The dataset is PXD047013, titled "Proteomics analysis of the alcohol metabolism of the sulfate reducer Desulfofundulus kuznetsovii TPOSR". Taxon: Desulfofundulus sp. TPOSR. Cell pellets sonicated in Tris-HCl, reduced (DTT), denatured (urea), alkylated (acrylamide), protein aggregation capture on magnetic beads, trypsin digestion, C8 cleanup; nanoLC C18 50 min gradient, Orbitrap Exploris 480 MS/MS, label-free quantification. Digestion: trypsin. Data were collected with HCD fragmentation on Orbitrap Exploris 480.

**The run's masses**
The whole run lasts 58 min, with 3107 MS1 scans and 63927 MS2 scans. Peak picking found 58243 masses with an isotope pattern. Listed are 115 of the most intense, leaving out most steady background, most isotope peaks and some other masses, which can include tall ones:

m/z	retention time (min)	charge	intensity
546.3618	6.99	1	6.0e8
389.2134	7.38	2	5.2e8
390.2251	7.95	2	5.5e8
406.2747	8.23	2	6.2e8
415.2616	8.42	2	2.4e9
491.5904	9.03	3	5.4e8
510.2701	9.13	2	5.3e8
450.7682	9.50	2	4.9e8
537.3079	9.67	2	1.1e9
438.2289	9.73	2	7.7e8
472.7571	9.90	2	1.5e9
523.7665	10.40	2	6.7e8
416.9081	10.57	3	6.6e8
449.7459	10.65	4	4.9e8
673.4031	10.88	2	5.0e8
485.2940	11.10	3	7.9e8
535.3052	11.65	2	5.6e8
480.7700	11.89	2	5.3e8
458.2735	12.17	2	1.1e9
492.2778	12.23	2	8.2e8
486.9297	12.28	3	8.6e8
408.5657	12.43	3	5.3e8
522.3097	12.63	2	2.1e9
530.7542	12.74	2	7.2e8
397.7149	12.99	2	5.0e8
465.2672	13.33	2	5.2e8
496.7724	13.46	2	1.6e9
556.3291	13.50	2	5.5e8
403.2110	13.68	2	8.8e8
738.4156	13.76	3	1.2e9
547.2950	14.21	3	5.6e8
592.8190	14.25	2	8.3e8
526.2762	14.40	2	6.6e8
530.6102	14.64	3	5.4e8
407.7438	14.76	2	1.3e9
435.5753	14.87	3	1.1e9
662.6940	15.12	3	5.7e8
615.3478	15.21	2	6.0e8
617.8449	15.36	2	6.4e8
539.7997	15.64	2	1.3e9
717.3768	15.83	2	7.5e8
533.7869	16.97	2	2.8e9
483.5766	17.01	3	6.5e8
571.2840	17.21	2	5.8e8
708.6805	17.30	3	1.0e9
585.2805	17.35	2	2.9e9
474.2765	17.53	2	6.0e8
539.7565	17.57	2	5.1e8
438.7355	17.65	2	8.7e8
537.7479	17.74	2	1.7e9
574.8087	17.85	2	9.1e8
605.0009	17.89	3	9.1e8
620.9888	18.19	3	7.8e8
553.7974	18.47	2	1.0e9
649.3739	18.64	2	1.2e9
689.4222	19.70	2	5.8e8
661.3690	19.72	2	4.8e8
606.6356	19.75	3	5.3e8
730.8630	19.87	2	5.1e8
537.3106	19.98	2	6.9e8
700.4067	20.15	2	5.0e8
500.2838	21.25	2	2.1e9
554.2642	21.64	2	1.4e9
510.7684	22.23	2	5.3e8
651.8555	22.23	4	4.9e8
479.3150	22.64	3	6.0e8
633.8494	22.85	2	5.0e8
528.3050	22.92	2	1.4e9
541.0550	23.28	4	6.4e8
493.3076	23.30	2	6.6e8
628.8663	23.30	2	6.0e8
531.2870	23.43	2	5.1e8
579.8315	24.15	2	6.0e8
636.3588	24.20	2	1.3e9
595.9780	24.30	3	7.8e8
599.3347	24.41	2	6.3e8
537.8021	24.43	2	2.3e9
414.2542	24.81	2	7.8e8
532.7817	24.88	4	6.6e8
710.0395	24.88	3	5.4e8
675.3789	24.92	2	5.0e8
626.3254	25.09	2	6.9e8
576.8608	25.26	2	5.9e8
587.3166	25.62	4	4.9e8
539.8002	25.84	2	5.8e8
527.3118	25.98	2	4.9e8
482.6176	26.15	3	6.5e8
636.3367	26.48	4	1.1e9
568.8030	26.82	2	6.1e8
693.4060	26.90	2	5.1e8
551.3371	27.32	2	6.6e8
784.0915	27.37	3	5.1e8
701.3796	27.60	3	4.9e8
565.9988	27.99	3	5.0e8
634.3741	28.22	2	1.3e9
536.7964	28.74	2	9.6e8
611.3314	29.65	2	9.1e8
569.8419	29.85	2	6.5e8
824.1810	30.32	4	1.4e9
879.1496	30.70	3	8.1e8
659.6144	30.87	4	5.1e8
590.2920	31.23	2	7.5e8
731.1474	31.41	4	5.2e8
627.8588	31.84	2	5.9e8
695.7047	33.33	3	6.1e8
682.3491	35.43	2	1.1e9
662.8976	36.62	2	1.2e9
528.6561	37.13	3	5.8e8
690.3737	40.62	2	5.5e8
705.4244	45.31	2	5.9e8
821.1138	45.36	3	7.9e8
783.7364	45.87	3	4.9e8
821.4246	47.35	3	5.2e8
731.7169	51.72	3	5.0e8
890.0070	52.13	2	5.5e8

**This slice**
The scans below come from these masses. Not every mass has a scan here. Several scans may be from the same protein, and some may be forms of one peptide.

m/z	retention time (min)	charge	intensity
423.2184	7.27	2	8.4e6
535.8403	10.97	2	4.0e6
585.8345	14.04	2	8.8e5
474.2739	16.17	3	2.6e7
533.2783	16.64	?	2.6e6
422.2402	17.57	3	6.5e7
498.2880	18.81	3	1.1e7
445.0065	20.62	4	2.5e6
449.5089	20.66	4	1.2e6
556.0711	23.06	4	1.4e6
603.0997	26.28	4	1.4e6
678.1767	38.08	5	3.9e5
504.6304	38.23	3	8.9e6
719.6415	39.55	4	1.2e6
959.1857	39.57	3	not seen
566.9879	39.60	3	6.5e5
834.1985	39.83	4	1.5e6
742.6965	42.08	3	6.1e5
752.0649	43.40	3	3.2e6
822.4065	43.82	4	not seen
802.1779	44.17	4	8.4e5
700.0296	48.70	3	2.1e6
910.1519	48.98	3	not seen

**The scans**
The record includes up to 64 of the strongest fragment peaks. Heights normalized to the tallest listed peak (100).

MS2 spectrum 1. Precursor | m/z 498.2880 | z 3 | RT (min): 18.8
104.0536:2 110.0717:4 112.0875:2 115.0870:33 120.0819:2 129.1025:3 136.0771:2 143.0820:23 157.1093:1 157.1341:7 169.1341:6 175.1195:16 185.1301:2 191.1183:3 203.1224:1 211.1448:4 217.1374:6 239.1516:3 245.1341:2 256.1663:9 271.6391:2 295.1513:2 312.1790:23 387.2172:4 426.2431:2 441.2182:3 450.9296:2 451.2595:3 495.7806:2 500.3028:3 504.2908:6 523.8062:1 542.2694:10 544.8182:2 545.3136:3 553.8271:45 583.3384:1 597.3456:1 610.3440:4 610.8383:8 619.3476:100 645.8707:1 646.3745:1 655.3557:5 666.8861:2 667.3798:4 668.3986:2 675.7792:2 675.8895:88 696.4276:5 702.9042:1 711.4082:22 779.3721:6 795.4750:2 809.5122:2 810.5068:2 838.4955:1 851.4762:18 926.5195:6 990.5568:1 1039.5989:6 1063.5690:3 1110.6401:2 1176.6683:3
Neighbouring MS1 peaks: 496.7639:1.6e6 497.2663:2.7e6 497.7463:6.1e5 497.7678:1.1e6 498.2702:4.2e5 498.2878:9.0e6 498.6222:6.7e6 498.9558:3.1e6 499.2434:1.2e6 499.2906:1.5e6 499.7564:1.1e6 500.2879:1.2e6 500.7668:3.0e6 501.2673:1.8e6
Labelled peaks:
175.1195 → y1 +R
312.1790 → y2 +H
441.2182 → y3 +E
542.2694 → y4 +T
271.6391 → y4 2+
655.3557 → y5 +L
851.4762 → y7 +PV
426.2431 → y7 2+
504.2908 → y8 2+ +R
553.8271 → y9 2+ +V
619.3476 → y10 2+ +M
675.8895 → y11 2+ +L
450.9296 → y11 3+
711.4082 → y12 2+ +A
143.0820 → b2 +AA
256.1663 → b3 +L
838.4955 → b8
157.1093 → y1-H2O
295.1513 → y2-NH3
990.5568 → y8-NH3
495.7806 → y8-NH3 2+
544.8182 → y9-H2O 2+
545.3136 → y9-NH3 2+
610.3440 → y10-H2O 2+
610.8383 → y10-NH3 2+
666.8861 → y11-H2O 2+
667.3798 → y11-NH3 2+
115.0870 → a2
810.5068 → a8
157.1341 → internal AL-CO
185.1301 → internal AL
217.1374 → internal LM-CO
245.1341 → internal LM
387.2172 → internal MVR
500.3028 → internal LMVR
104.0536 → immonium M
110.0717 → immonium H
112.0875 → immonium R-NH3
451.2595 → y11 3+ iso1
Ranking:
1. AALMVRPVLTEHR, probability 0.99

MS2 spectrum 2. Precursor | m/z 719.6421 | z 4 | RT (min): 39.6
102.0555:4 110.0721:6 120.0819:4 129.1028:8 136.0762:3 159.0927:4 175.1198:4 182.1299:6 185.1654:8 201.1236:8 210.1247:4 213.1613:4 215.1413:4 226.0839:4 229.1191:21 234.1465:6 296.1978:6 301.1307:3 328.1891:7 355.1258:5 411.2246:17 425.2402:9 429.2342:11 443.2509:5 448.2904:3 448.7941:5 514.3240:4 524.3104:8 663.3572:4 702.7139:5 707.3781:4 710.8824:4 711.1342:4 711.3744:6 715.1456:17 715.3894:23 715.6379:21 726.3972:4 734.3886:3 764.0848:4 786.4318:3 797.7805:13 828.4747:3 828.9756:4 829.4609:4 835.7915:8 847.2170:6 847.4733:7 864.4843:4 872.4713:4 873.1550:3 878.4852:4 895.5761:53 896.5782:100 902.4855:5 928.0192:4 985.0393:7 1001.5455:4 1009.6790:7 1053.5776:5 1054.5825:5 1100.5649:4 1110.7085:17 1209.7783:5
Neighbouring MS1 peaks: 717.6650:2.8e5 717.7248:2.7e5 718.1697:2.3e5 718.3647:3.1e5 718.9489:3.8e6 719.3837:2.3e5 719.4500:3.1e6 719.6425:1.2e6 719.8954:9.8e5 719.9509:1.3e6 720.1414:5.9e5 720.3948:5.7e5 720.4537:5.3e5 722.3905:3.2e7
Labelled peaks:
234.1465 → y2 +SK
828.4747 → y15 2+
928.0192 → y17 2+ +QA
985.0393 → y18 2+ +N
1053.5776 → y19 2+ +H
702.7139 → y19 3+
726.3972 → y20 3+ +A
764.0848 → y21 3+ +L
797.7805 → y22 3+ +T
878.4852 → y24 3+ +EI
1001.5455 → b18 2+
129.1028 → y1-H2O
429.2342 → y8-NH3 2+
226.0839 → b2-NH3
355.1258 → b3-NH3
864.4843 → b16-NH3 2+
715.1456 → p-H2O 4+
715.3894 → p-NH3 4+
102.0555 → immonium E
110.0721 → immonium H
715.6379 → p-NH3 4+ iso1
828.9756 → y15 2+ iso1
Ranking:
1. QNEITLAHNQALVGRVEQVLVE[+14.0157]GESK, probability 0.10
2. QNEITLAHNQALVGRVEQVLVEGE[+14.0157]SK, probability 0.10
3. QNEITLAHNQALVGRVE[+14.0157]QVLVEGESK, probability 0.05
Localization is not certain.

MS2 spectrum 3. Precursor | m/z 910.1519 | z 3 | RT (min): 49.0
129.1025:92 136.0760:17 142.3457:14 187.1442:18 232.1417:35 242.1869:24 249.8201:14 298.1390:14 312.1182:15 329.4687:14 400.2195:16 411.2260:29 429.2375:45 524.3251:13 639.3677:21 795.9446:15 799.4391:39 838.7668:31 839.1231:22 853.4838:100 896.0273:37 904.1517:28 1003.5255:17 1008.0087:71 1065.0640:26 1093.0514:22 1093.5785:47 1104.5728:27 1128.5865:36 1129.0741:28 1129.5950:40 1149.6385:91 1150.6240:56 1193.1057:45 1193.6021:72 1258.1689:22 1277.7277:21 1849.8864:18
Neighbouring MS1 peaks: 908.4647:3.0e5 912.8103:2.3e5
Labelled peaks: no ion series assigned
Ranking: no confident match

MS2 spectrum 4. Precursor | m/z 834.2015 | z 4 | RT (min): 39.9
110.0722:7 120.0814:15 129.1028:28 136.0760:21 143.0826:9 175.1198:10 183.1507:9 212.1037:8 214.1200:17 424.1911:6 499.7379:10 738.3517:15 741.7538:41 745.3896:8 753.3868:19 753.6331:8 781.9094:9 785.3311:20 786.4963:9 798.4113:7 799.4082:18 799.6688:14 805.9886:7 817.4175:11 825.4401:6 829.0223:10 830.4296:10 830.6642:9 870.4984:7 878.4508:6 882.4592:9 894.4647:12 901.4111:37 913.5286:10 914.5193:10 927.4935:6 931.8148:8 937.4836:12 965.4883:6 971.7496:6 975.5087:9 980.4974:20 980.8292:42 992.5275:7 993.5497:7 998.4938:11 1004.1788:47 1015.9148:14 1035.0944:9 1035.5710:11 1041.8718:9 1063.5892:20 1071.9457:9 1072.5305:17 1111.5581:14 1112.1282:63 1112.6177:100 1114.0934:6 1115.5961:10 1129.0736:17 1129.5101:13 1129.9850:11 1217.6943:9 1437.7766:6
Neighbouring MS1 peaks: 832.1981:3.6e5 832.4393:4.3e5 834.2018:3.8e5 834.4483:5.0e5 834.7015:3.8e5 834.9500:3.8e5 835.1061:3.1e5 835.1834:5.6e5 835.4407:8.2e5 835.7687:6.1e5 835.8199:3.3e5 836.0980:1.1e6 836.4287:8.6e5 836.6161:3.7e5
Labelled peaks:
786.4963 → y7
805.9886 → y14 2+
913.5286 → y16 2+ +SQ
1035.0944 → y18 2+ +GW
1063.5892 → y19 2+ +G
1112.1282 → y20 2+ +P
741.7538 → y20 3+
738.3517 → b6
901.4111 → b7 +Y
499.7379 → b8 2+ +P
1111.5581 → b9 +L
882.4592 → b23 3+
129.1028 → y1-H2O
212.1037 → internal PGG
424.1911 → internal PYY
120.0814 → immonium F
136.0760 → immonium Y
Ranking:
1. DKPYYAYPLPGGWSQVVLREDLPPGFIKK, probability 0.90

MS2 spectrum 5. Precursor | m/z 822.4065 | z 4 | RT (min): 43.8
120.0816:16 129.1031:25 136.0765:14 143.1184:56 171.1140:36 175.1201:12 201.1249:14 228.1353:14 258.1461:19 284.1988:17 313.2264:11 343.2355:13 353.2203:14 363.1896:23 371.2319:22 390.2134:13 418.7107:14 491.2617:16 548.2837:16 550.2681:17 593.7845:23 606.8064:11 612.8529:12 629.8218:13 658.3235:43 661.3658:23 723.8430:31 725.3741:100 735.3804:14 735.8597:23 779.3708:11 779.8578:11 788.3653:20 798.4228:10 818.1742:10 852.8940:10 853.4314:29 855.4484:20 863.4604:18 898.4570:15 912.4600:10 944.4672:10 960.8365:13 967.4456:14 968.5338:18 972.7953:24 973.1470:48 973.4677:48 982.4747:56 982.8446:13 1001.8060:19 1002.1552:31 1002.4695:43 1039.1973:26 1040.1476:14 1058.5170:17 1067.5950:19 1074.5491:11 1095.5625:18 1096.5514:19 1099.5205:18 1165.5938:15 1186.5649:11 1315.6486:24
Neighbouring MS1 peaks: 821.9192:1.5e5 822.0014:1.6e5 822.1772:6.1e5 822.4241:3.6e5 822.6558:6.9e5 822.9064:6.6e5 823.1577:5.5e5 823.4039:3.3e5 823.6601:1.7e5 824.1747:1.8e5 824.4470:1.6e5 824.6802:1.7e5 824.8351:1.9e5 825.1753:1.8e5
Labelled peaks: no ion series assigned
Ranking: not identified

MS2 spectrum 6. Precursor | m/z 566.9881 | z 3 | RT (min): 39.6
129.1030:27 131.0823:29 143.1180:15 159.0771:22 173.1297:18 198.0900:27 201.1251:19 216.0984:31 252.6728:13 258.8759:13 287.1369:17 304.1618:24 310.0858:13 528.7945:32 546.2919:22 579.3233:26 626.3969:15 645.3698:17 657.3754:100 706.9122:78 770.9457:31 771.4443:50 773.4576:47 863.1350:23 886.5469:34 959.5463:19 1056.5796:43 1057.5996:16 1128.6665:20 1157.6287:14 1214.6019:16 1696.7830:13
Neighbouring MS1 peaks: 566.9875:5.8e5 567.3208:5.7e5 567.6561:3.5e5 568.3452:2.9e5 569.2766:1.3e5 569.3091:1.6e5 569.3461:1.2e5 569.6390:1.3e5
Labelled peaks:
304.1618 → y2 +ER
546.2919 → y4 +LE
773.4576 → y6 +KV
886.5469 → y7 +L
1128.6665 → y9 +EI
657.3754 → y11 2+ +GQ
706.9122 → y12 2+ +V
770.9457 → y14 2+ +GA
159.0771 → b2 +AS
216.0984 → b3 +G
287.1369 → b4 +A
198.0900 → b3-H2O
131.0823 → a2
771.4443 → y14 2+ iso1
Ranking:
1. ASGAVGQEILKVLEER, probability 0.99

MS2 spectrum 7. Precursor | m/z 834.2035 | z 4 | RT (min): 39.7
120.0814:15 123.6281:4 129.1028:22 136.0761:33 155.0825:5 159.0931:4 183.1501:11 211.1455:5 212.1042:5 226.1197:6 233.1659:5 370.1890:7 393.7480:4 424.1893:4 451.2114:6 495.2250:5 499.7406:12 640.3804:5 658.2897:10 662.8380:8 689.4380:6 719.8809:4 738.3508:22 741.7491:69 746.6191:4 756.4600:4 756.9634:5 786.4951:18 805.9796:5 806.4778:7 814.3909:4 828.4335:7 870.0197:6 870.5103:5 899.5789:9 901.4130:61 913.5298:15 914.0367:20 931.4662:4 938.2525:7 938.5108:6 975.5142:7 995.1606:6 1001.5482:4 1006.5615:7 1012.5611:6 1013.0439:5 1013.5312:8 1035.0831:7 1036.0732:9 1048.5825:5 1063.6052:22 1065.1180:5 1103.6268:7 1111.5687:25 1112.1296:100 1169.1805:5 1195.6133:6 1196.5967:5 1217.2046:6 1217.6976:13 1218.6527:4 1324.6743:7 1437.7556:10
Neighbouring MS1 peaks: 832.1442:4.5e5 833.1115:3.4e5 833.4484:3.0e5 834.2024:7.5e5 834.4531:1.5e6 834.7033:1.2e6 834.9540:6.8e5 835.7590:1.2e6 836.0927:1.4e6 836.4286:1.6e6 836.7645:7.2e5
Same precursor as scan 4 and at about the same time. The peaks in common include that scan's b9, y7, y14 2+, y16 2+, y18 2+, y19 2+, y20 2+ and y20 3+.
Labelled peaks:
689.4380 → y6
786.4951 → y7 +P
393.7480 → y7 2+
899.5789 → y8 +L
756.4600 → y13 2+
805.9796 → y14 2+ +V
870.0197 → y15 2+ +Q
913.5298 → y16 2+ +S
1006.5615 → y17 2+ +W
1035.0831 → y18 2+ +G
1063.6052 → y19 2+ +G
1112.1296 → y20 2+ +P
741.7491 → y20 3+
1217.2046 → y22 2+ +PL
738.3508 → b6
901.4130 → b7 +Y
451.2114 → b7 2+
499.7406 → b8 2+ +P
1111.5687 → b9 +L
129.1028 → y1-H2O
1103.6268 → y20-NH3 2+
226.1197 → b2-H2O
155.0825 → internal PG
183.1501 → internal PL-CO
211.1455 → internal PL
212.1042 → internal PGG
424.1893 → internal PYY
495.2250 → internal PYYA
658.2897 → internal PYYAY
120.0814 → immonium F
136.0761 → immonium Y
159.0931 → immonium W
756.9634 → y13 2+ iso1
806.4778 → y14 2+ iso1
914.0367 → y16 2+ iso1
1217.6976 → y22 2+ iso1
Ranking:
1. DKPYYAYPLPGGWSQVVLREDLPPGFIKK, probability 0.99

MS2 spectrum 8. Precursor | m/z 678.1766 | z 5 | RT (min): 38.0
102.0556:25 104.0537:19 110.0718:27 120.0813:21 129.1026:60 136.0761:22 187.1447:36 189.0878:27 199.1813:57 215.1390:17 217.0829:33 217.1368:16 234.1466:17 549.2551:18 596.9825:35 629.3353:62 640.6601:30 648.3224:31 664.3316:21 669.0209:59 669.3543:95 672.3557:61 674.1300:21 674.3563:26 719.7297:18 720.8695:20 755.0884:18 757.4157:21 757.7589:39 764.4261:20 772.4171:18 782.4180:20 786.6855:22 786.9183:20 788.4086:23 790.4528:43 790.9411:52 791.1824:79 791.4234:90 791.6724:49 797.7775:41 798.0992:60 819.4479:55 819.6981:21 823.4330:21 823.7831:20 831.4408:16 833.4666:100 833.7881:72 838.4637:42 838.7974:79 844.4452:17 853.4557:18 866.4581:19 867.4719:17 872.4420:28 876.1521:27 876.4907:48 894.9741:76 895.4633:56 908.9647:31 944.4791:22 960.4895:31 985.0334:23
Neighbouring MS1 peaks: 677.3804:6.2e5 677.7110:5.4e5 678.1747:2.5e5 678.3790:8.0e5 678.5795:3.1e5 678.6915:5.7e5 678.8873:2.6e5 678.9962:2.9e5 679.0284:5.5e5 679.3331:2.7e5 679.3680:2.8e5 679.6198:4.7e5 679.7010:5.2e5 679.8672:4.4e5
Labelled peaks:
234.1466 → y2 +SK
549.2551 → y5 +EGE
648.3224 → y6 +V
985.0334 → y18 2+
797.7775 → y22 3+
866.4581 → b15 2+
719.7297 → b19 3+
876.1521 → b23 3+
129.1026 → y1-H2O
199.1813 → a2
102.0556 → immonium E
110.0718 → immonium H
876.4907 → b23 3+ iso1
Ranking:
1. LIERQNEITLAHNQALVGRVE[+14.0157]QVLVEGESK, probability 0.20
2. LIERQNEITLAHNQALVGR[+14.0157]VEQVLVEGESK, probability 0.15
Localization is not certain.

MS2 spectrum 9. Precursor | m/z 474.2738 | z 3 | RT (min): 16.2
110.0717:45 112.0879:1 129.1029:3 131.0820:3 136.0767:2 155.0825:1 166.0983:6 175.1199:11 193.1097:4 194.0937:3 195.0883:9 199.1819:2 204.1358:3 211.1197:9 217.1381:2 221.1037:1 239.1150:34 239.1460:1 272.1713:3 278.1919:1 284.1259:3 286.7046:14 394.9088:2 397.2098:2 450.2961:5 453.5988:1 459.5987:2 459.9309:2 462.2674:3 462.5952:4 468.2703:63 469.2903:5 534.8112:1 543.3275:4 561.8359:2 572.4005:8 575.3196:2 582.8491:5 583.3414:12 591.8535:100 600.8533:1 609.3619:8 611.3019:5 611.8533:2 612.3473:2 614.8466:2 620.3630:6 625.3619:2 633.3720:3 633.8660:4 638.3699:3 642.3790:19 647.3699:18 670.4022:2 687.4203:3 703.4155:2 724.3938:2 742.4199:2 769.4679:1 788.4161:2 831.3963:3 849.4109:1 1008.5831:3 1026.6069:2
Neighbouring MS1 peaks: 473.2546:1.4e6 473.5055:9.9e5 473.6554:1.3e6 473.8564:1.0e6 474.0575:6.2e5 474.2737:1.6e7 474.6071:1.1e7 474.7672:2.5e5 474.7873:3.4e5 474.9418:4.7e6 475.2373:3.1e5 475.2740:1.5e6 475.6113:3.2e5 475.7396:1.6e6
Labelled peaks:
175.1199 → y1 +R
572.4005 → y4 +KLR
286.7046 → y4 2+
450.2961 → y7 2+ +LVD
543.3275 → y9 2+ +GE
591.8535 → y10 2+ +P
642.3790 → y11 2+ +T
239.1150 → b2 +HT
849.4109 → b8
278.1919 → y4-NH3 2+
670.4022 → y5-NH3
769.4679 → y6-NH3
534.8112 → y9-NH3 2+
582.8491 → y10-H2O 2+
583.3414 → y10-NH3 2+
633.3720 → y11-H2O 2+
633.8660 → y11-NH3 2+
221.1037 → b2-H2O
831.3963 → b8-H2O
614.8466 → b11-H2O 2+
211.1197 → a2
468.2703 → p-H2O 3+
155.0825 → internal PG
284.1259 → internal PGE
397.2098 → internal PGEL
611.3019 → internal PGELVD
110.0717 → immonium H
112.0879 → immonium R-NH3
Ranking:
1. HTPGELVDKLRR, probability 0.99

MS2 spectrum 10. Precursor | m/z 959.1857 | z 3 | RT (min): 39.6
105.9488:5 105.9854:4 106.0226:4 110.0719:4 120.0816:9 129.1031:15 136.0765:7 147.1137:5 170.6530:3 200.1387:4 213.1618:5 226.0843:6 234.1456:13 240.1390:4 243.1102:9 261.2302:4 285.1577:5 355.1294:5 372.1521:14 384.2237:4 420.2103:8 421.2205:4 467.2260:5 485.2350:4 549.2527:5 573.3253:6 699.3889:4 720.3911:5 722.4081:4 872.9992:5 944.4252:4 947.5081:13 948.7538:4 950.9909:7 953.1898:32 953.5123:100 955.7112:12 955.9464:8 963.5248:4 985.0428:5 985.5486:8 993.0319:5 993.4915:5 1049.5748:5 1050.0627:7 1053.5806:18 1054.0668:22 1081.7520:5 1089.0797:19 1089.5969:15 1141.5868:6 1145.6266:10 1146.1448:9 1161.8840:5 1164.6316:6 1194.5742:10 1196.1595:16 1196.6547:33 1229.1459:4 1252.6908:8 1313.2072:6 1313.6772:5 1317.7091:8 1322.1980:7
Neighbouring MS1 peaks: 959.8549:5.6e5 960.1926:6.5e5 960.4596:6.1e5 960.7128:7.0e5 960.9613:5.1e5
Labelled peaks:
147.1137 → y1 +K
234.1456 → y2 +S
420.2103 → y4 +GE
549.2527 → y5 +E
722.4081 → y13 2+
985.0428 → y18 2+
1053.5806 → y19 2+ +H
1089.0797 → y20 2+ +A
1145.6266 → y21 2+ +L
1196.1595 → y22 2+ +T
1252.6908 → y23 2+ +I
243.1102 → b2 +QN
372.1521 → b3 +E
485.2350 → b4 +I
129.1031 → y1-H2O
226.0843 → b2-NH3
355.1294 → b3-NH3
467.2260 → b4-H2O
1049.5748 → b19-NH3 2+
1313.2072 → b24-NH3 2+
953.1898 → p-H2O 3+
953.5123 → p-NH3 3+
213.1618 → internal LV
110.0719 → immonium H
985.5486 → y18 2+ iso1
1196.6547 → y22 2+ iso1
Ranking:
1. QNEITLAHNQALVGRVE[+14.0157]QVLVEGESK, probability 0.20
2. QNEITLAHNQALVGR[+14.0157]VEQVLVEGESK, probability 0.15
Localization is not certain.

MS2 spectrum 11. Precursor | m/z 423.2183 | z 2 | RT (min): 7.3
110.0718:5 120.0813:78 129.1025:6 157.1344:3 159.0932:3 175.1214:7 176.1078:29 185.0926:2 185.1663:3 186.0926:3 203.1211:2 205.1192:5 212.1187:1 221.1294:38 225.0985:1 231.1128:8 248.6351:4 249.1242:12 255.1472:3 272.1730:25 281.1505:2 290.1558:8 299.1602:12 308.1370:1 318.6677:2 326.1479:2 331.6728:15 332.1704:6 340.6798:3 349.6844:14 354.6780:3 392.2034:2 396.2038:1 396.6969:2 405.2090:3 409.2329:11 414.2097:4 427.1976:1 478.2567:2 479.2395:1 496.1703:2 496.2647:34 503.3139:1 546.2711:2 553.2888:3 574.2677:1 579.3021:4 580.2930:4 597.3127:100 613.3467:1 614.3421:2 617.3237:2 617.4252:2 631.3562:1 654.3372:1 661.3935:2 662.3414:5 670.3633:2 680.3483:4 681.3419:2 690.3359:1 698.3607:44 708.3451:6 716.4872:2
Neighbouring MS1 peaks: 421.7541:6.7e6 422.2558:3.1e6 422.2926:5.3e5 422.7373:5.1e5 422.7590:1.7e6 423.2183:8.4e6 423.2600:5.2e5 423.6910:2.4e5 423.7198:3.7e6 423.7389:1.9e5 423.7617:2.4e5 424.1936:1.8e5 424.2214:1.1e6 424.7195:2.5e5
Labelled peaks:
175.1214 → y1 +R
272.1730 → y2 +P
409.2329 → y3 +H
496.2647 → y4 +S
248.6351 → y4 2+
597.3127 → y5 +T
299.1602 → y5 2+
698.3607 → y6 +T
349.6844 → y6 2+
249.1242 → b2 +FT
574.2677 → b5 +TSH
255.1472 → y2-NH3
392.2034 → y3-NH3
478.2567 → y4-H2O
479.2395 → y4-NH3
579.3021 → y5-H2O
290.1558 → y5-H2O 2+
680.3483 → y6-H2O
340.6798 → y6-H2O 2+
231.1128 → b2-H2O
221.1294 → a2
546.2711 → a5
414.2097 → p-H2O 2+
225.0985 → internal SH
308.1370 → internal TSH-H2O
326.1479 → internal TSH
427.1976 → internal TTSH
110.0718 → immonium H
120.0813 → immonium F
Ranking:
1. FTTSHPR, probability 0.99

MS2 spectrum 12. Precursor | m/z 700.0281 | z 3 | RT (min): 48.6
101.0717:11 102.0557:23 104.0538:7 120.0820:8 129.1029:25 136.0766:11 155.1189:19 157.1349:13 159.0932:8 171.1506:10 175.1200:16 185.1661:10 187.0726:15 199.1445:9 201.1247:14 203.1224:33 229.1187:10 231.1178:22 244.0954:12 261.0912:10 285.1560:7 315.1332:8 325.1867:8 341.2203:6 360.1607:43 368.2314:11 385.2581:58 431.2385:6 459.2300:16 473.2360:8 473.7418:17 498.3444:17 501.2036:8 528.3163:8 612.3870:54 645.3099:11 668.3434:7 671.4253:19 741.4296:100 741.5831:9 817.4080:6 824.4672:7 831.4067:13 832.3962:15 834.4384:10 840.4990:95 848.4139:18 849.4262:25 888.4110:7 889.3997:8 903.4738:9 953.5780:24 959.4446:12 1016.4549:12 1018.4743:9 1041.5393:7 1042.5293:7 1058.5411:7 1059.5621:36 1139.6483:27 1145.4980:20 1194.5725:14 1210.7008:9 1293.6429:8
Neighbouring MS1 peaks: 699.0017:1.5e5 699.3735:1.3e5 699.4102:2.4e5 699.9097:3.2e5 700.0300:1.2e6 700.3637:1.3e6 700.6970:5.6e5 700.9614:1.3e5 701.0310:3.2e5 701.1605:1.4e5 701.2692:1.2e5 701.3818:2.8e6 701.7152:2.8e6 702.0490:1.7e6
Labelled peaks:
175.1200 → y1 +R
385.2581 → y3 +PI
498.3444 → y4 +L
612.3870 → y5 +N
741.4296 → y6 +E
840.4990 → y7 +V
953.5780 → y8 +I
1139.6483 → y10 +GE
231.1178 → b2 +VM
360.1607 → b3 +E
459.2300 → b4 +V
645.3099 → b5 +W
1016.4549 → b9
1145.4980 → b10 +E
368.2314 → y3-NH3
203.1224 → a2
187.0726 → internal GE
201.1247 → internal EV-CO
229.1187 → internal EV
244.0954 → internal DQ
261.0912 → internal ME
315.1332 → internal DQA
325.1867 → internal NLP
101.0717 → immonium Q
102.0557 → immonium E
104.0538 → immonium M
159.0932 → immonium W
Ranking:
1. VMEVWDQAGEIVENLPIR, probability 0.99

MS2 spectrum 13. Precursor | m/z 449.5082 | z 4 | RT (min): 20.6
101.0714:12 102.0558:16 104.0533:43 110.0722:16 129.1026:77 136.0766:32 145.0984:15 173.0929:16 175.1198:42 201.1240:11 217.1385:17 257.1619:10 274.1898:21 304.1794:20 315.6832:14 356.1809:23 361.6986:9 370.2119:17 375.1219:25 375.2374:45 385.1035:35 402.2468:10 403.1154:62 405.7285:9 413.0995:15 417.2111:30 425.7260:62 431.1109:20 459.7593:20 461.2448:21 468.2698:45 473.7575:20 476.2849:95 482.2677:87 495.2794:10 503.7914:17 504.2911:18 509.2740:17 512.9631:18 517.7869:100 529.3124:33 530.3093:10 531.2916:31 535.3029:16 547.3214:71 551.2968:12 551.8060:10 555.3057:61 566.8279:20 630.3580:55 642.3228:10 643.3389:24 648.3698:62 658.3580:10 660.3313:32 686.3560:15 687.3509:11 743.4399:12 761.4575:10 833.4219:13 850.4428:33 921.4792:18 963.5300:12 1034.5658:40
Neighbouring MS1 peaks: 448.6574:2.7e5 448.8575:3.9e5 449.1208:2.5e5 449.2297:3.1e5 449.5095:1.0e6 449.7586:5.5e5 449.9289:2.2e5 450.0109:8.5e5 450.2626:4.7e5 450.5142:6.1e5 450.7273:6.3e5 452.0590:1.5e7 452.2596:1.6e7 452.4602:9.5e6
Labelled peaks:
175.1198 → y1 +R
274.1898 → y2 +V
375.2374 → y3 +T
476.2849 → y4 +T
547.3214 → y5 +A
648.3698 → y6 +T
761.4575 → y7 +I
304.1794 → b5 2+
361.6986 → b6 2+ +D
850.4428 → b7 +Q
425.7260 → b7 2+
963.5300 → b8 +L
482.2677 → b8 2+
1034.5658 → b9 +A
517.7869 → b9 2+
257.1619 → y2-NH3
529.3124 → y5-H2O
630.3580 → y6-H2O
315.6832 → y6-H2O 2+
743.4399 → y7-H2O
643.3389 → y12-H2O 2+
833.4219 → b7-NH3
417.2111 → b7-NH3 2+
473.7575 → b8-NH3 2+
509.2740 → b9-NH3 2+
145.0984 → internal TA-CO
173.0929 → internal TA
201.1240 → internal TV
101.0714 → immonium Q
110.0722 → immonium H
Ranking:
1. KILHDDQLAITATTVR, probability 0.99
Further peaks fit a co-eluting peptide: RFPPGMEEQVR (3+), giving y3 402.2468, y4 531.2916, b5 555.3057, y5 660.3313

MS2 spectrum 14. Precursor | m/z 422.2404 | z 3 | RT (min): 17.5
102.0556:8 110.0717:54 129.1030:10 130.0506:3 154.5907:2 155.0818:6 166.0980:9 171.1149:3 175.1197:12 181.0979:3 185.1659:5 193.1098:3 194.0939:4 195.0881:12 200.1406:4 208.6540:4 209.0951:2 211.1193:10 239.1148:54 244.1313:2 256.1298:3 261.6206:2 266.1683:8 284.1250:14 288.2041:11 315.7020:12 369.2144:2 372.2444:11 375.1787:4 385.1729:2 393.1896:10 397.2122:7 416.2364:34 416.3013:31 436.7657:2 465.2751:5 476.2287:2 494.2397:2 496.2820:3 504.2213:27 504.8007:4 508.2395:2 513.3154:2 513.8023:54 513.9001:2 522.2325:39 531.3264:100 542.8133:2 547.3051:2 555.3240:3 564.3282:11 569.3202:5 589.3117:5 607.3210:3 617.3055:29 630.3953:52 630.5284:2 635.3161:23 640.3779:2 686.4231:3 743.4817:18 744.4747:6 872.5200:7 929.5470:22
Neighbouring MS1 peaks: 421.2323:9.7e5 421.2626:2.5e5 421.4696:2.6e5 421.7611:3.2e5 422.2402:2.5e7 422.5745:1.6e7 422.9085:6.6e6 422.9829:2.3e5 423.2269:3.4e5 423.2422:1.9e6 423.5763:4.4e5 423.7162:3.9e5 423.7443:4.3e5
Compared with scan 9, this peptide measures about 156.10 Da lighter. Shared peaks include that scan's b2 and y1. Shifted by that mass, divided by the ion's charge: that scan's y4 to 416.3013 (y3 here), y4 2+ to 208.6540 (y3 2+ here), y7 2+ to 372.2444 (y6 2+ here), y9 2+ to 465.2751 (y8 2+ here), y10 2+ to 513.8023 (y9 2+ here).
Labelled peaks:
175.1197 → y1 +R
288.2041 → y2 +L
416.3013 → y3 +K
208.6540 → y3 2+
531.3264 → y4 +D
266.1683 → y4 2+
630.3953 → y5 +V
315.7020 → y5 2+
743.4817 → y6 +L
372.2444 → y6 2+
872.5200 → y7 +E
436.7657 → y7 2+
929.5470 → y8 +G
465.2751 → y8 2+
513.8023 → y9 2+ +P
564.3282 → y10 2+ +T
239.1148 → b2 +HT
393.1896 → b4 +PG
522.2325 → b5 +E
261.6206 → b5 2+
635.3161 → b6 +L
200.1406 → y3-NH3 2+
513.3154 → y4-H2O
504.8007 → y9-H2O 2+
555.3240 → y10-H2O 2+
375.1787 → b4-H2O
504.2213 → b5-H2O
617.3055 → b6-H2O
211.1193 → a2
494.2397 → a5
607.3210 → a6
416.2364 → p-H2O 3+
155.0818 → internal PG
244.1313 → internal DK
256.1298 → internal TPG
284.1250 → internal PGE
385.1729 → internal TPGE
397.2122 → internal PGEL
496.2820 → internal PGELV
102.0556 → immonium E
110.0717 → immonium H
Ranking:
1. HTPGELVDKLR, probability 0.99

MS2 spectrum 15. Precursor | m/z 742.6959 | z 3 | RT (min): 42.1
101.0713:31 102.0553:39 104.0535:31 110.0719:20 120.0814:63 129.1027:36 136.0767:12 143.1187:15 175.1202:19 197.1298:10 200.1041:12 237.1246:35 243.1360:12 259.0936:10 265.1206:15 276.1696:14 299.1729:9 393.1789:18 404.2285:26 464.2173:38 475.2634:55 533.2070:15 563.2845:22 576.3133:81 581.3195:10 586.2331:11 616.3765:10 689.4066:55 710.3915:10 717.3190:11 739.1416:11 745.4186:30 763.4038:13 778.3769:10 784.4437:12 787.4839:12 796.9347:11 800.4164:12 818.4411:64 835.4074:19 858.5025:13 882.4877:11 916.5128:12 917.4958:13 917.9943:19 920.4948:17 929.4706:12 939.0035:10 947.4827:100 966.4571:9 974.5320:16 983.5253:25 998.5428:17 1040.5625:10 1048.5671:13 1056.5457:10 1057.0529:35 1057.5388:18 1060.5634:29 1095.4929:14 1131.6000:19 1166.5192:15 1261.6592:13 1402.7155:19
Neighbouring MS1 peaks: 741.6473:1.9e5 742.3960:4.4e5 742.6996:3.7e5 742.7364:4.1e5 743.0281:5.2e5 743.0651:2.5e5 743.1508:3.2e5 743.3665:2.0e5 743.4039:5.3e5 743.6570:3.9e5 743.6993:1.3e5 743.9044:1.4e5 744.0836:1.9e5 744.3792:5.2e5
Labelled peaks:
175.1202 → y1 +R
276.1696 → y2 +T
404.2285 → y3 +Q
475.2634 → y4 +A
576.3133 → y5 +T
689.4066 → y6 +L
818.4411 → y7 +E
947.4827 → y8 +E
1060.5634 → y9 +I
1131.6000 → y10 +A
265.1206 → b2 +TY
393.1789 → b3 +Q
464.2173 → b4 +A
563.2845 → b5 +V
778.3769 → b8 +SGA
835.4074 → b9 +G
1095.4929 → b11 +ME
1166.5192 → b12 +A
929.4706 → y8-H2O
237.1246 → a2
200.1041 → internal QA
243.1360 → internal IE
259.0936 → internal EE
299.1729 → internal QAV
101.0713 → immonium Q
102.0553 → immonium E
104.0535 → immonium M
136.0767 → immonium Y
Ranking:
1. TYQAVSGAGMEAIEELTAQTR, probability 0.99

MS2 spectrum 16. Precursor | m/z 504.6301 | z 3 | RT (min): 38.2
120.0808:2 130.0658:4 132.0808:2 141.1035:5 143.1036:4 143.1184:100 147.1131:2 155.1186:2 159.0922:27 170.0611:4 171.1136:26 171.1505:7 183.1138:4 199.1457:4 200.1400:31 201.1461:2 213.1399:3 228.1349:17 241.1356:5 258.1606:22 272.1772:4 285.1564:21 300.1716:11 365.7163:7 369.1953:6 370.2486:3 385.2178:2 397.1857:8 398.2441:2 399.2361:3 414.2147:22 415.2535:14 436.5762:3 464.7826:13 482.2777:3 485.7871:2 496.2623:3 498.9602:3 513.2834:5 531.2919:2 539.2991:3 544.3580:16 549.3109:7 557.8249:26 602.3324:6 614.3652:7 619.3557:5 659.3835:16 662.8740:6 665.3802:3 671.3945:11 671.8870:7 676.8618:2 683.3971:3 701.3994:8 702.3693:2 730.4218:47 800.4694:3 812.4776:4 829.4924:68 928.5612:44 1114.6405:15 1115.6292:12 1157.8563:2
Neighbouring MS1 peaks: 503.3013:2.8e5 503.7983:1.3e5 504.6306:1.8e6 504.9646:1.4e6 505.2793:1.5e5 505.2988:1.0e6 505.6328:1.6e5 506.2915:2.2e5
Labelled peaks:
147.1131 → y1 +K
544.3580 → y4 +QLR
659.3835 → y5 +D
730.4218 → y6 +A
365.7163 → y6 2+
829.4924 → y7 +V
415.2535 → y7 2+
928.5612 → y8 +V
464.7826 → y8 2+
1114.6405 → y9 +W
557.8249 → y9 2+
614.3652 → y10 2+ +L
671.3945 → y11 2+ +N
171.1136 → b2 +GL
285.1564 → b3 +N
398.2441 → b4 +L
683.3971 → b6 +WV
200.1400 → y3-NH3 2+
549.3109 → y9-NH3 2+
662.8740 → y11-NH3 2+
665.3802 → b6-H2O
143.1184 → a2
370.2486 → a4
498.9602 → p-NH3 3+
171.1505 → internal VV-CO
199.1457 → internal VV
228.1349 → internal LN
272.1772 → internal LW-CO
300.1716 → internal LW
414.2147 → internal NLW
513.2834 → internal NLWV
159.0922 → immonium W
Ranking:
1. GLNLWVVADQLRK, probability 0.99

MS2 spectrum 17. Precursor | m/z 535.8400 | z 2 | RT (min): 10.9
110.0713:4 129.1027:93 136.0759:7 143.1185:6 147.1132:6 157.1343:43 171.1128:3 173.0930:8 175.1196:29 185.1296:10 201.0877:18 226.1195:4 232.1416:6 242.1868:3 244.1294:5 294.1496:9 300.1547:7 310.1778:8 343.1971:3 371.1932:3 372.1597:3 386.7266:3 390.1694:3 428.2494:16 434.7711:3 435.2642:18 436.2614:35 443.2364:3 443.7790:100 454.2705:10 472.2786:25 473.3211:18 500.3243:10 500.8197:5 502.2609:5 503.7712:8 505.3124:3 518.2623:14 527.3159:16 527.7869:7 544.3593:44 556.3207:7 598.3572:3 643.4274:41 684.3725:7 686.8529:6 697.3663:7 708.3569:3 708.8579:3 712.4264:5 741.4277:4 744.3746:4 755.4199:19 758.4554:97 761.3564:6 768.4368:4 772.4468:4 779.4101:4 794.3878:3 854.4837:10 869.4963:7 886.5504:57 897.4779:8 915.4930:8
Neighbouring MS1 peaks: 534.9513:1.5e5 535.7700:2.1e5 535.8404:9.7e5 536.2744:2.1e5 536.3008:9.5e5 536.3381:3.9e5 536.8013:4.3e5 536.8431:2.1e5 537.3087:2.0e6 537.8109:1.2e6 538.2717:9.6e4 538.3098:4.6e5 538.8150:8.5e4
Labelled peaks:
175.1196 → y1 +R
473.3211 → y4 +GIK
544.3593 → y5 +A
643.4274 → y6 +V
758.4554 → y7 +D
886.5504 → y8 +K
443.7790 → y8 2+
500.3243 → y9 2+ +I
185.1296 → b2 +AI
428.2494 → b4 +KD
527.3159 → b5 +V
598.3572 → b6 +A
741.4277 → y7-NH3
434.7711 → y8-H2O 2+
435.2642 → y8-NH3 2+
157.1343 → a2
143.1185 → internal VA-CO
171.1128 → internal VA
242.1868 → internal IK
244.1294 → internal KD
343.1971 → internal KDV
Ranking:
1. AIKDVAGIKR, probability 0.99
Further peaks fit a co-eluting peptide: AEVAQLRER (2+), giving b2 201.0877, b3 300.1547, b4 371.1932, b7 768.4368, y6 772.4468, b8 897.4779

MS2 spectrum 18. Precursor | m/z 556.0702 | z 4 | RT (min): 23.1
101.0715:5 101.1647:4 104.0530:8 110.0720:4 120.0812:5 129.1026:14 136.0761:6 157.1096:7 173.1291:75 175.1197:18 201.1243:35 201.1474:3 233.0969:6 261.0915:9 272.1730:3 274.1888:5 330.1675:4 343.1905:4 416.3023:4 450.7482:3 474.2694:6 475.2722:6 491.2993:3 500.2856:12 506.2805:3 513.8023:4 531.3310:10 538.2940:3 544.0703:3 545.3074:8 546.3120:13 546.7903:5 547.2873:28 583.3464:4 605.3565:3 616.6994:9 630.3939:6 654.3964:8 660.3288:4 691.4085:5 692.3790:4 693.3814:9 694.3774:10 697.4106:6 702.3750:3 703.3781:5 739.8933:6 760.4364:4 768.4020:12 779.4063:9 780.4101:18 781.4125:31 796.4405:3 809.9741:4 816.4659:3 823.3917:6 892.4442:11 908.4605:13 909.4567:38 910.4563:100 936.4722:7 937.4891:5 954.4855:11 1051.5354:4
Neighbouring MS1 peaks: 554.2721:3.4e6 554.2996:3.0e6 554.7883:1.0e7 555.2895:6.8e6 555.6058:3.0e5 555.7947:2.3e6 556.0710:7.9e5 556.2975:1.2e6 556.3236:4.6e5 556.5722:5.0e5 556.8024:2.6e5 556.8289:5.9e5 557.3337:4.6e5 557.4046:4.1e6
Against scan 14, the neutral mass is about 956.55 Da heavier. The peaks in common include that scan's y1, y3, y4, y5 and y9 2+. Moved by the same mass, divided by the ion's charge: that scan's b5 2+ to 739.8933 (b13 2+ here).
Labelled peaks:
175.1197 → y1 +R
416.3023 → y3 +KL
531.3310 → y4 +D
630.3939 → y5 +V
513.8023 → y9 2+
474.2694 → y12 3+ +RHT
760.4364 → y13 2+ +V
809.9741 → y14 2+ +V
616.6994 → y16 3+ +TK
654.3964 → y17 3+ +I
697.4106 → y18 3+ +E
261.0915 → b2 +ME
739.8933 → b13 2+
796.4405 → b14 2+ +L
157.1096 → y1-H2O
233.0969 → a2
104.0530 → immonium M
110.0720 → immonium H
Ranking:
1. MEITKVVRHTPGELVDKLR, probability 0.99

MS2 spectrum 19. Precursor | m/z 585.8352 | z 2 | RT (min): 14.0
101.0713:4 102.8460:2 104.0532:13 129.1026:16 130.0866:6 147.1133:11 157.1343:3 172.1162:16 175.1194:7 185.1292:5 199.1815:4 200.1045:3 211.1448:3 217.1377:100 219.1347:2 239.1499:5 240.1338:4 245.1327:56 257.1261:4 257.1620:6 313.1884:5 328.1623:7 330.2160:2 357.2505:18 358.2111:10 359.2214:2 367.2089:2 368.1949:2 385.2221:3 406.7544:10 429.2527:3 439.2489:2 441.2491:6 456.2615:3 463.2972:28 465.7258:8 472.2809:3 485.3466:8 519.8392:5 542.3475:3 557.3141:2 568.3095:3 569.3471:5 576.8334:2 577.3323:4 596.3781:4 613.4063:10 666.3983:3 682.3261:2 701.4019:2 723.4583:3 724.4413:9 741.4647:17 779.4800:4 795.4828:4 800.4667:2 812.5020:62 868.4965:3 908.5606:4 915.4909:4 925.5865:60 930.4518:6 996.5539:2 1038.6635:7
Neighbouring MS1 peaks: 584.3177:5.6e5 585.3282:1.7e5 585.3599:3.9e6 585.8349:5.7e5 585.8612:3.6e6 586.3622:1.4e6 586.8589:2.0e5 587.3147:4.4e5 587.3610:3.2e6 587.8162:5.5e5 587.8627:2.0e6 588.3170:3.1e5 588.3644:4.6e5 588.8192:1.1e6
Labelled peaks:
175.1194 → y1 +R
701.4019 → y6
800.4667 → y7 +V
915.4909 → y8 +D
868.4965 → b8
996.5539 → b9 +Q
239.1499 → b2-NH3
576.8334 → p-H2O 2+
577.3323 → p-NH3 2+
101.0713 → immonium Q
Ranking:
1. VRDVGEVIQR, probability 0.90
Further peaks fit a co-eluting peptide: MIIAQQKPIK (2+), giving y1 147.1133, b2 245.1327, y3 357.2505, b4 429.2527, y4 485.3466, b5 557.3141, y5 613.4063, y6 741.4647, y7 812.5020, y8 925.5865

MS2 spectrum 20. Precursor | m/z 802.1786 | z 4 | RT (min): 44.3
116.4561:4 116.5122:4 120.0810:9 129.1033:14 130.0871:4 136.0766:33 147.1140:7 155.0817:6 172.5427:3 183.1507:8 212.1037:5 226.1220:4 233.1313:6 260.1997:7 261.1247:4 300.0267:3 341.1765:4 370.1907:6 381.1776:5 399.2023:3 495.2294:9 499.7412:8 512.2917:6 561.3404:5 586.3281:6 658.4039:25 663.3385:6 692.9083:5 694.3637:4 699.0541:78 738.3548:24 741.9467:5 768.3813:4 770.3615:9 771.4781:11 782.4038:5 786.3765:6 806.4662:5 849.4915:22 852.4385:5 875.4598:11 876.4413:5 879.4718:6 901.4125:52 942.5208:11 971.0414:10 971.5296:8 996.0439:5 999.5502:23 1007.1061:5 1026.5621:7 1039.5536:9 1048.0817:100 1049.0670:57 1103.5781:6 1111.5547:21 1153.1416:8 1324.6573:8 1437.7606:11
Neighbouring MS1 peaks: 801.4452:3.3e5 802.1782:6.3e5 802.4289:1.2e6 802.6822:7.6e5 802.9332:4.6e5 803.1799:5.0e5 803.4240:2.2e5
Compared with scan 4, this peptide measures about 128.09 Da lighter. Recurring here: that scan's b6, b7, b8 2+ and b9. Moved by the same mass, divided by the ion's charge: that scan's y7 to 658.4039 (y6 here), y14 2+ to 741.9467 (y13 2+ here), y16 2+ to 849.4915 (y15 2+ here), y18 2+ to 971.0414 (y17 2+ here), y19 2+ to 999.5502 (y18 2+ here).
Labelled peaks:
147.1140 → y1 +K
260.1997 → y2 +I
561.3404 → y5 +PGF
658.4039 → y6 +P
771.4781 → y7 +L
586.3281 → y10 2+ +RED
741.9467 → y13 2+ +VVL
849.4915 → y15 2+ +SQ
942.5208 → y16 2+ +W
971.0414 → y17 2+ +G
999.5502 → y18 2+ +G
1048.0817 → y19 2+ +P
699.0541 → y19 3+
1153.1416 → y21 2+ +PL
341.1765 → b3 +DKP
738.3548 → b6 +YYA
901.4125 → b7 +Y
499.7412 → b8 2+ +P
1111.5547 → b9 +L
129.1033 → y1-H2O
130.0871 → y1-NH3
1039.5536 → y19-NH3 2+
226.1220 → b2-H2O
155.0817 → internal PG
212.1037 → internal PGG
233.1313 → internal PY-CO
261.1247 → internal PY
495.2294 → internal PYYA
512.2917 → internal PPGFI
120.0810 → immonium F
136.0766 → immonium Y
Ranking:
1. DKPYYAYPLPGGWSQVVLREDLPPGFIK, probability 0.99

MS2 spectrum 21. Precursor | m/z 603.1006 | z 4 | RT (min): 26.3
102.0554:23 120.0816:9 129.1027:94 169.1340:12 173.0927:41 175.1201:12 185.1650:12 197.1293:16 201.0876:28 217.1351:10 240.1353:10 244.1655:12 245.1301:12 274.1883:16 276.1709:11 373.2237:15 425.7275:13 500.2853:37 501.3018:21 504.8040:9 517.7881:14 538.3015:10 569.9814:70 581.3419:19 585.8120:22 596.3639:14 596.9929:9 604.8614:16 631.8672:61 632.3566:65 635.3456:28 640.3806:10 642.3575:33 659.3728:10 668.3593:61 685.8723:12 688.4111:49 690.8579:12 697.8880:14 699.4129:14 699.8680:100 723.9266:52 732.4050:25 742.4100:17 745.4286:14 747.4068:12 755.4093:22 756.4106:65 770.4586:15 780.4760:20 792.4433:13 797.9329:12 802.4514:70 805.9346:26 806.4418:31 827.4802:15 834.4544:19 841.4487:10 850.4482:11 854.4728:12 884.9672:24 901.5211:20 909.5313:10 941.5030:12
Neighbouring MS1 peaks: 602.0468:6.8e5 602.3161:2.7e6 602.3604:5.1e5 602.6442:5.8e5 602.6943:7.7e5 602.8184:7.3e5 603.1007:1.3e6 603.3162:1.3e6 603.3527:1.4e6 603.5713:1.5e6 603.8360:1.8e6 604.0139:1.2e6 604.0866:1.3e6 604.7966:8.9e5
Relative to scan 13, the neutral mass is about 614.37 Da heavier. The peaks in common include scan 13's b7, b7 2+, b9 2+ and y1.
Labelled peaks:
175.1201 → y1 +R
581.3419 → y10 2+
631.8672 → y11 2+ +T
688.4111 → y12 2+ +I
723.9266 → y13 2+ +A
780.4760 → y14 2+ +L
850.4482 → b7
425.7275 → b7 2+
517.7881 → b9 2+ +LA
169.1340 → b3-H2O 2+
802.4514 → b15-NH3 2+
Ranking:
1. KILHDDQLAITATTVRVPVYR, probability 0.90

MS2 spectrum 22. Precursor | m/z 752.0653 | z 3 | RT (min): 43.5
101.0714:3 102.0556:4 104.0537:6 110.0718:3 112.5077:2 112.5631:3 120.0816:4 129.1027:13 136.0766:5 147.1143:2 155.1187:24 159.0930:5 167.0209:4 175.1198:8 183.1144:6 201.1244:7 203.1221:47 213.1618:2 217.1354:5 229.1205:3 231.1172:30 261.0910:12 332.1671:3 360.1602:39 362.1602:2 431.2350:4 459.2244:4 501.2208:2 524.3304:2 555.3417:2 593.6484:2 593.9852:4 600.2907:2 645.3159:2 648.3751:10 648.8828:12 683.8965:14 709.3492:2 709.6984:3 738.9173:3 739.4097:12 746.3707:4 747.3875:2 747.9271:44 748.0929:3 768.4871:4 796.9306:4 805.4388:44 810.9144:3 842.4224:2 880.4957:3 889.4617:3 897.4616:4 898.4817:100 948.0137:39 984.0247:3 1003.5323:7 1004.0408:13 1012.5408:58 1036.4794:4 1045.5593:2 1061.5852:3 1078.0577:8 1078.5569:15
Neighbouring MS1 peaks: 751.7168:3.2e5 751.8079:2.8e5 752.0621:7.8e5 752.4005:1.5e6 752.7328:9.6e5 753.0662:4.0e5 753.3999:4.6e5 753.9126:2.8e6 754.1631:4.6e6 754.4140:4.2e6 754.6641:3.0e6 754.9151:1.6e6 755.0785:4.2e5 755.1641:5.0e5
Relative to scan 12, this peptide measures about 156.11 Da heavier. Recurring here: scan 12's b2, b3, b4 and y1. Moved by the same mass: that scan's y5 to 768.4871 (y6 here).
Labelled peaks:
175.1198 → y1 +R
768.4871 → y6
555.3417 → y9 2+ +IVE
648.3751 → y11 2+ +GE
683.8965 → y12 2+ +A
747.9271 → y13 2+ +Q
805.4388 → y14 2+ +D
898.4817 → y15 2+ +W
948.0137 → y16 2+ +V
1012.5408 → y17 2+ +E
1078.0577 → y18 2+ +M
231.1172 → b2 +VM
360.1602 → b3 +E
459.2244 → b4 +V
524.3304 → y4-NH3
880.4957 → y7-NH3
738.9173 → y13-H2O 2+
739.4097 → y13-NH3 2+
796.9306 → y14-NH3 2+
1003.5323 → y17-H2O 2+
203.1221 → a2
332.1671 → a3
431.2350 → a4
201.1244 → internal EV-CO
213.1618 → internal IV
229.1205 → internal EV
261.0910 → internal ME
101.0714 → immonium Q
102.0556 → immonium E
104.0537 → immonium M
159.0930 → immonium W
648.8828 → y11 2+ iso1
1004.0408 → y17-H2O 2+ iso1
1078.5569 → y18 2+ iso1
Ranking:
1. VMEVWDQAGEIVENLPIRR, probability 0.99

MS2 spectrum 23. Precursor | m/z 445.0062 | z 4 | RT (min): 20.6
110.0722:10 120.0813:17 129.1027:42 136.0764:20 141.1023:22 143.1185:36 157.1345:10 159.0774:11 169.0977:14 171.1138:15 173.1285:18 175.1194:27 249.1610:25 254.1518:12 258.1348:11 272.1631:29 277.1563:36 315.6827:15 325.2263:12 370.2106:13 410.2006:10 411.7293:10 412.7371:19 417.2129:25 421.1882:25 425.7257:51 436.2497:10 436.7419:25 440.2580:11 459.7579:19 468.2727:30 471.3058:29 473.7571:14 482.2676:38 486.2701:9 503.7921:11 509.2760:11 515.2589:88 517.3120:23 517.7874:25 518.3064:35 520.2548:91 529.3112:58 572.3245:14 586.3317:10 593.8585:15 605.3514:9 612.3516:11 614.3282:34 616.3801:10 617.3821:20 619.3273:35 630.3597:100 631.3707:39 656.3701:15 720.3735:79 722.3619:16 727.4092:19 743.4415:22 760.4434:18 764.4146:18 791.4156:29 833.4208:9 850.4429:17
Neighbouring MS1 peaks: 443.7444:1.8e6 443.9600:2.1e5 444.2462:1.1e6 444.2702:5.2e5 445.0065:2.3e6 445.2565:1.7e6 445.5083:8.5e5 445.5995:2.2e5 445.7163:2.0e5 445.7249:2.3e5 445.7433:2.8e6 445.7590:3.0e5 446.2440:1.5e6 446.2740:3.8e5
Labelled peaks:
175.1194 → y1 +R
529.3112 → y5
630.3597 → y6 +T
315.6827 → y6 2+
743.4415 → y7 +I
850.4429 → b7
425.7257 → b7 2+
482.2676 → b8 2+ +L
517.7874 → b9 2+ +A
440.2580 → y4-H2O
612.3516 → y6-H2O
833.4208 → b7-NH3
417.2129 → b7-NH3 2+
473.7571 → b8-NH3 2+
509.2760 → b9-NH3 2+
110.0722 → immonium H
Ranking:
1. KILHDDQLAITATT[-18.0106]VR, probability 0.20
2. KILHDDQLAITAT[-18.0106]TVR, probability 0.20
Localization is not certain.

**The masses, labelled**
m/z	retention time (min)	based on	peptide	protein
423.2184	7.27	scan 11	FTTSHPR	miaB
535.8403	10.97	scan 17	AIKDVAGIKR	asd
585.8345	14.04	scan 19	VRDVGEVIQR	hrcA
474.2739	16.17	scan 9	HTPGELVDKLRR	ParB-like catalytic effector domain-containing protein (A0A1M6HN15)
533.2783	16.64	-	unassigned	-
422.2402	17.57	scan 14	HTPGELVDKLR	ParB-like catalytic effector domain-containing protein (A0A1M6HN15)
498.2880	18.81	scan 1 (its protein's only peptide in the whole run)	AALMVRPVLTEHR	Uncharacterized protein (A0A1M6DIB4) (rests on one peptide)
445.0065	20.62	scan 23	KILHDDQLAITATT[-18.0106]VR (only a guess)	asd, if the peptide is right
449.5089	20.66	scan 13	KILHDDQLAITATTVR	asd
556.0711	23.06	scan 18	MEITKVVRHTPGELVDKLR	ParB-like catalytic effector domain-containing protein (A0A1M6HN15)
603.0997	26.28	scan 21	KILHDDQLAITATTVRVPVYR	asd
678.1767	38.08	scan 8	LIERQNEITLAHNQALVGRVE[+14.0157]QVLVEGESK (only a guess)	miaB, if the peptide is right
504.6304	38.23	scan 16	GLNLWVVADQLRK	asd
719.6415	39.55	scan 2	QNEITLAHNQALVGRVEQVLVE[+14.0157]GESK (only a guess)	miaB, if the peptide is right
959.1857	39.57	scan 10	QNEITLAHNQALVGRVE[+14.0157]QVLVEGESK (only a guess)	miaB, if the peptide is right
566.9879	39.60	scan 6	ASGAVGQEILKVLEER	asd
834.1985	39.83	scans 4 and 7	DKPYYAYPLPGGWSQVVLREDLPPGFIKK	ParB-like catalytic effector domain-containing protein (A0A1M6HN15)
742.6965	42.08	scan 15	TYQAVSGAGMEAIEELTAQTR	asd
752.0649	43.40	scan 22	VMEVWDQAGEIVENLPIRR	miaB
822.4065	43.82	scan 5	unassigned	-
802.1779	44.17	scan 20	DKPYYAYPLPGGWSQVVLREDLPPGFIK	ParB-like catalytic effector domain-containing protein (A0A1M6HN15)
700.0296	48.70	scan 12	VMEVWDQAGEIVENLPIR	miaB
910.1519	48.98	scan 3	unassigned	-

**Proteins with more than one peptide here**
- Scans 4, 7, 9, 14, 18 and 20: 5 peptides of ParB-like catalytic effector domain-containing protein (SAMN02745219_02057, A0A1M6HN15, Desulfofundulus thermosubterraneus). These scans cover residues 1-20 and 143-171 of its 202 residues.
- Scans 6, 13, 15, 16, 17 and 21: 6 peptides of Aspartate-semialdehyde dehydrogenase (asd, A0A1M6B6U7, Desulfofundulus thermosubterraneus). These scans cover residues 9-24, 137-146, 151-171, 217-237 and 303-315 of its 338 residues. Scan 23 may belong here too.
- Scans 11, 12 and 22: 3 peptides of tRNA-2-methylthio-N(6)-dimethylallyladenosine synthase (miaB, A0A1M6BN26, Desulfofundulus thermosubterraneus). These scans cover residues 130-148 and 239-245 of its 446 residues. Scans 2, 8 and 10 may belong here too.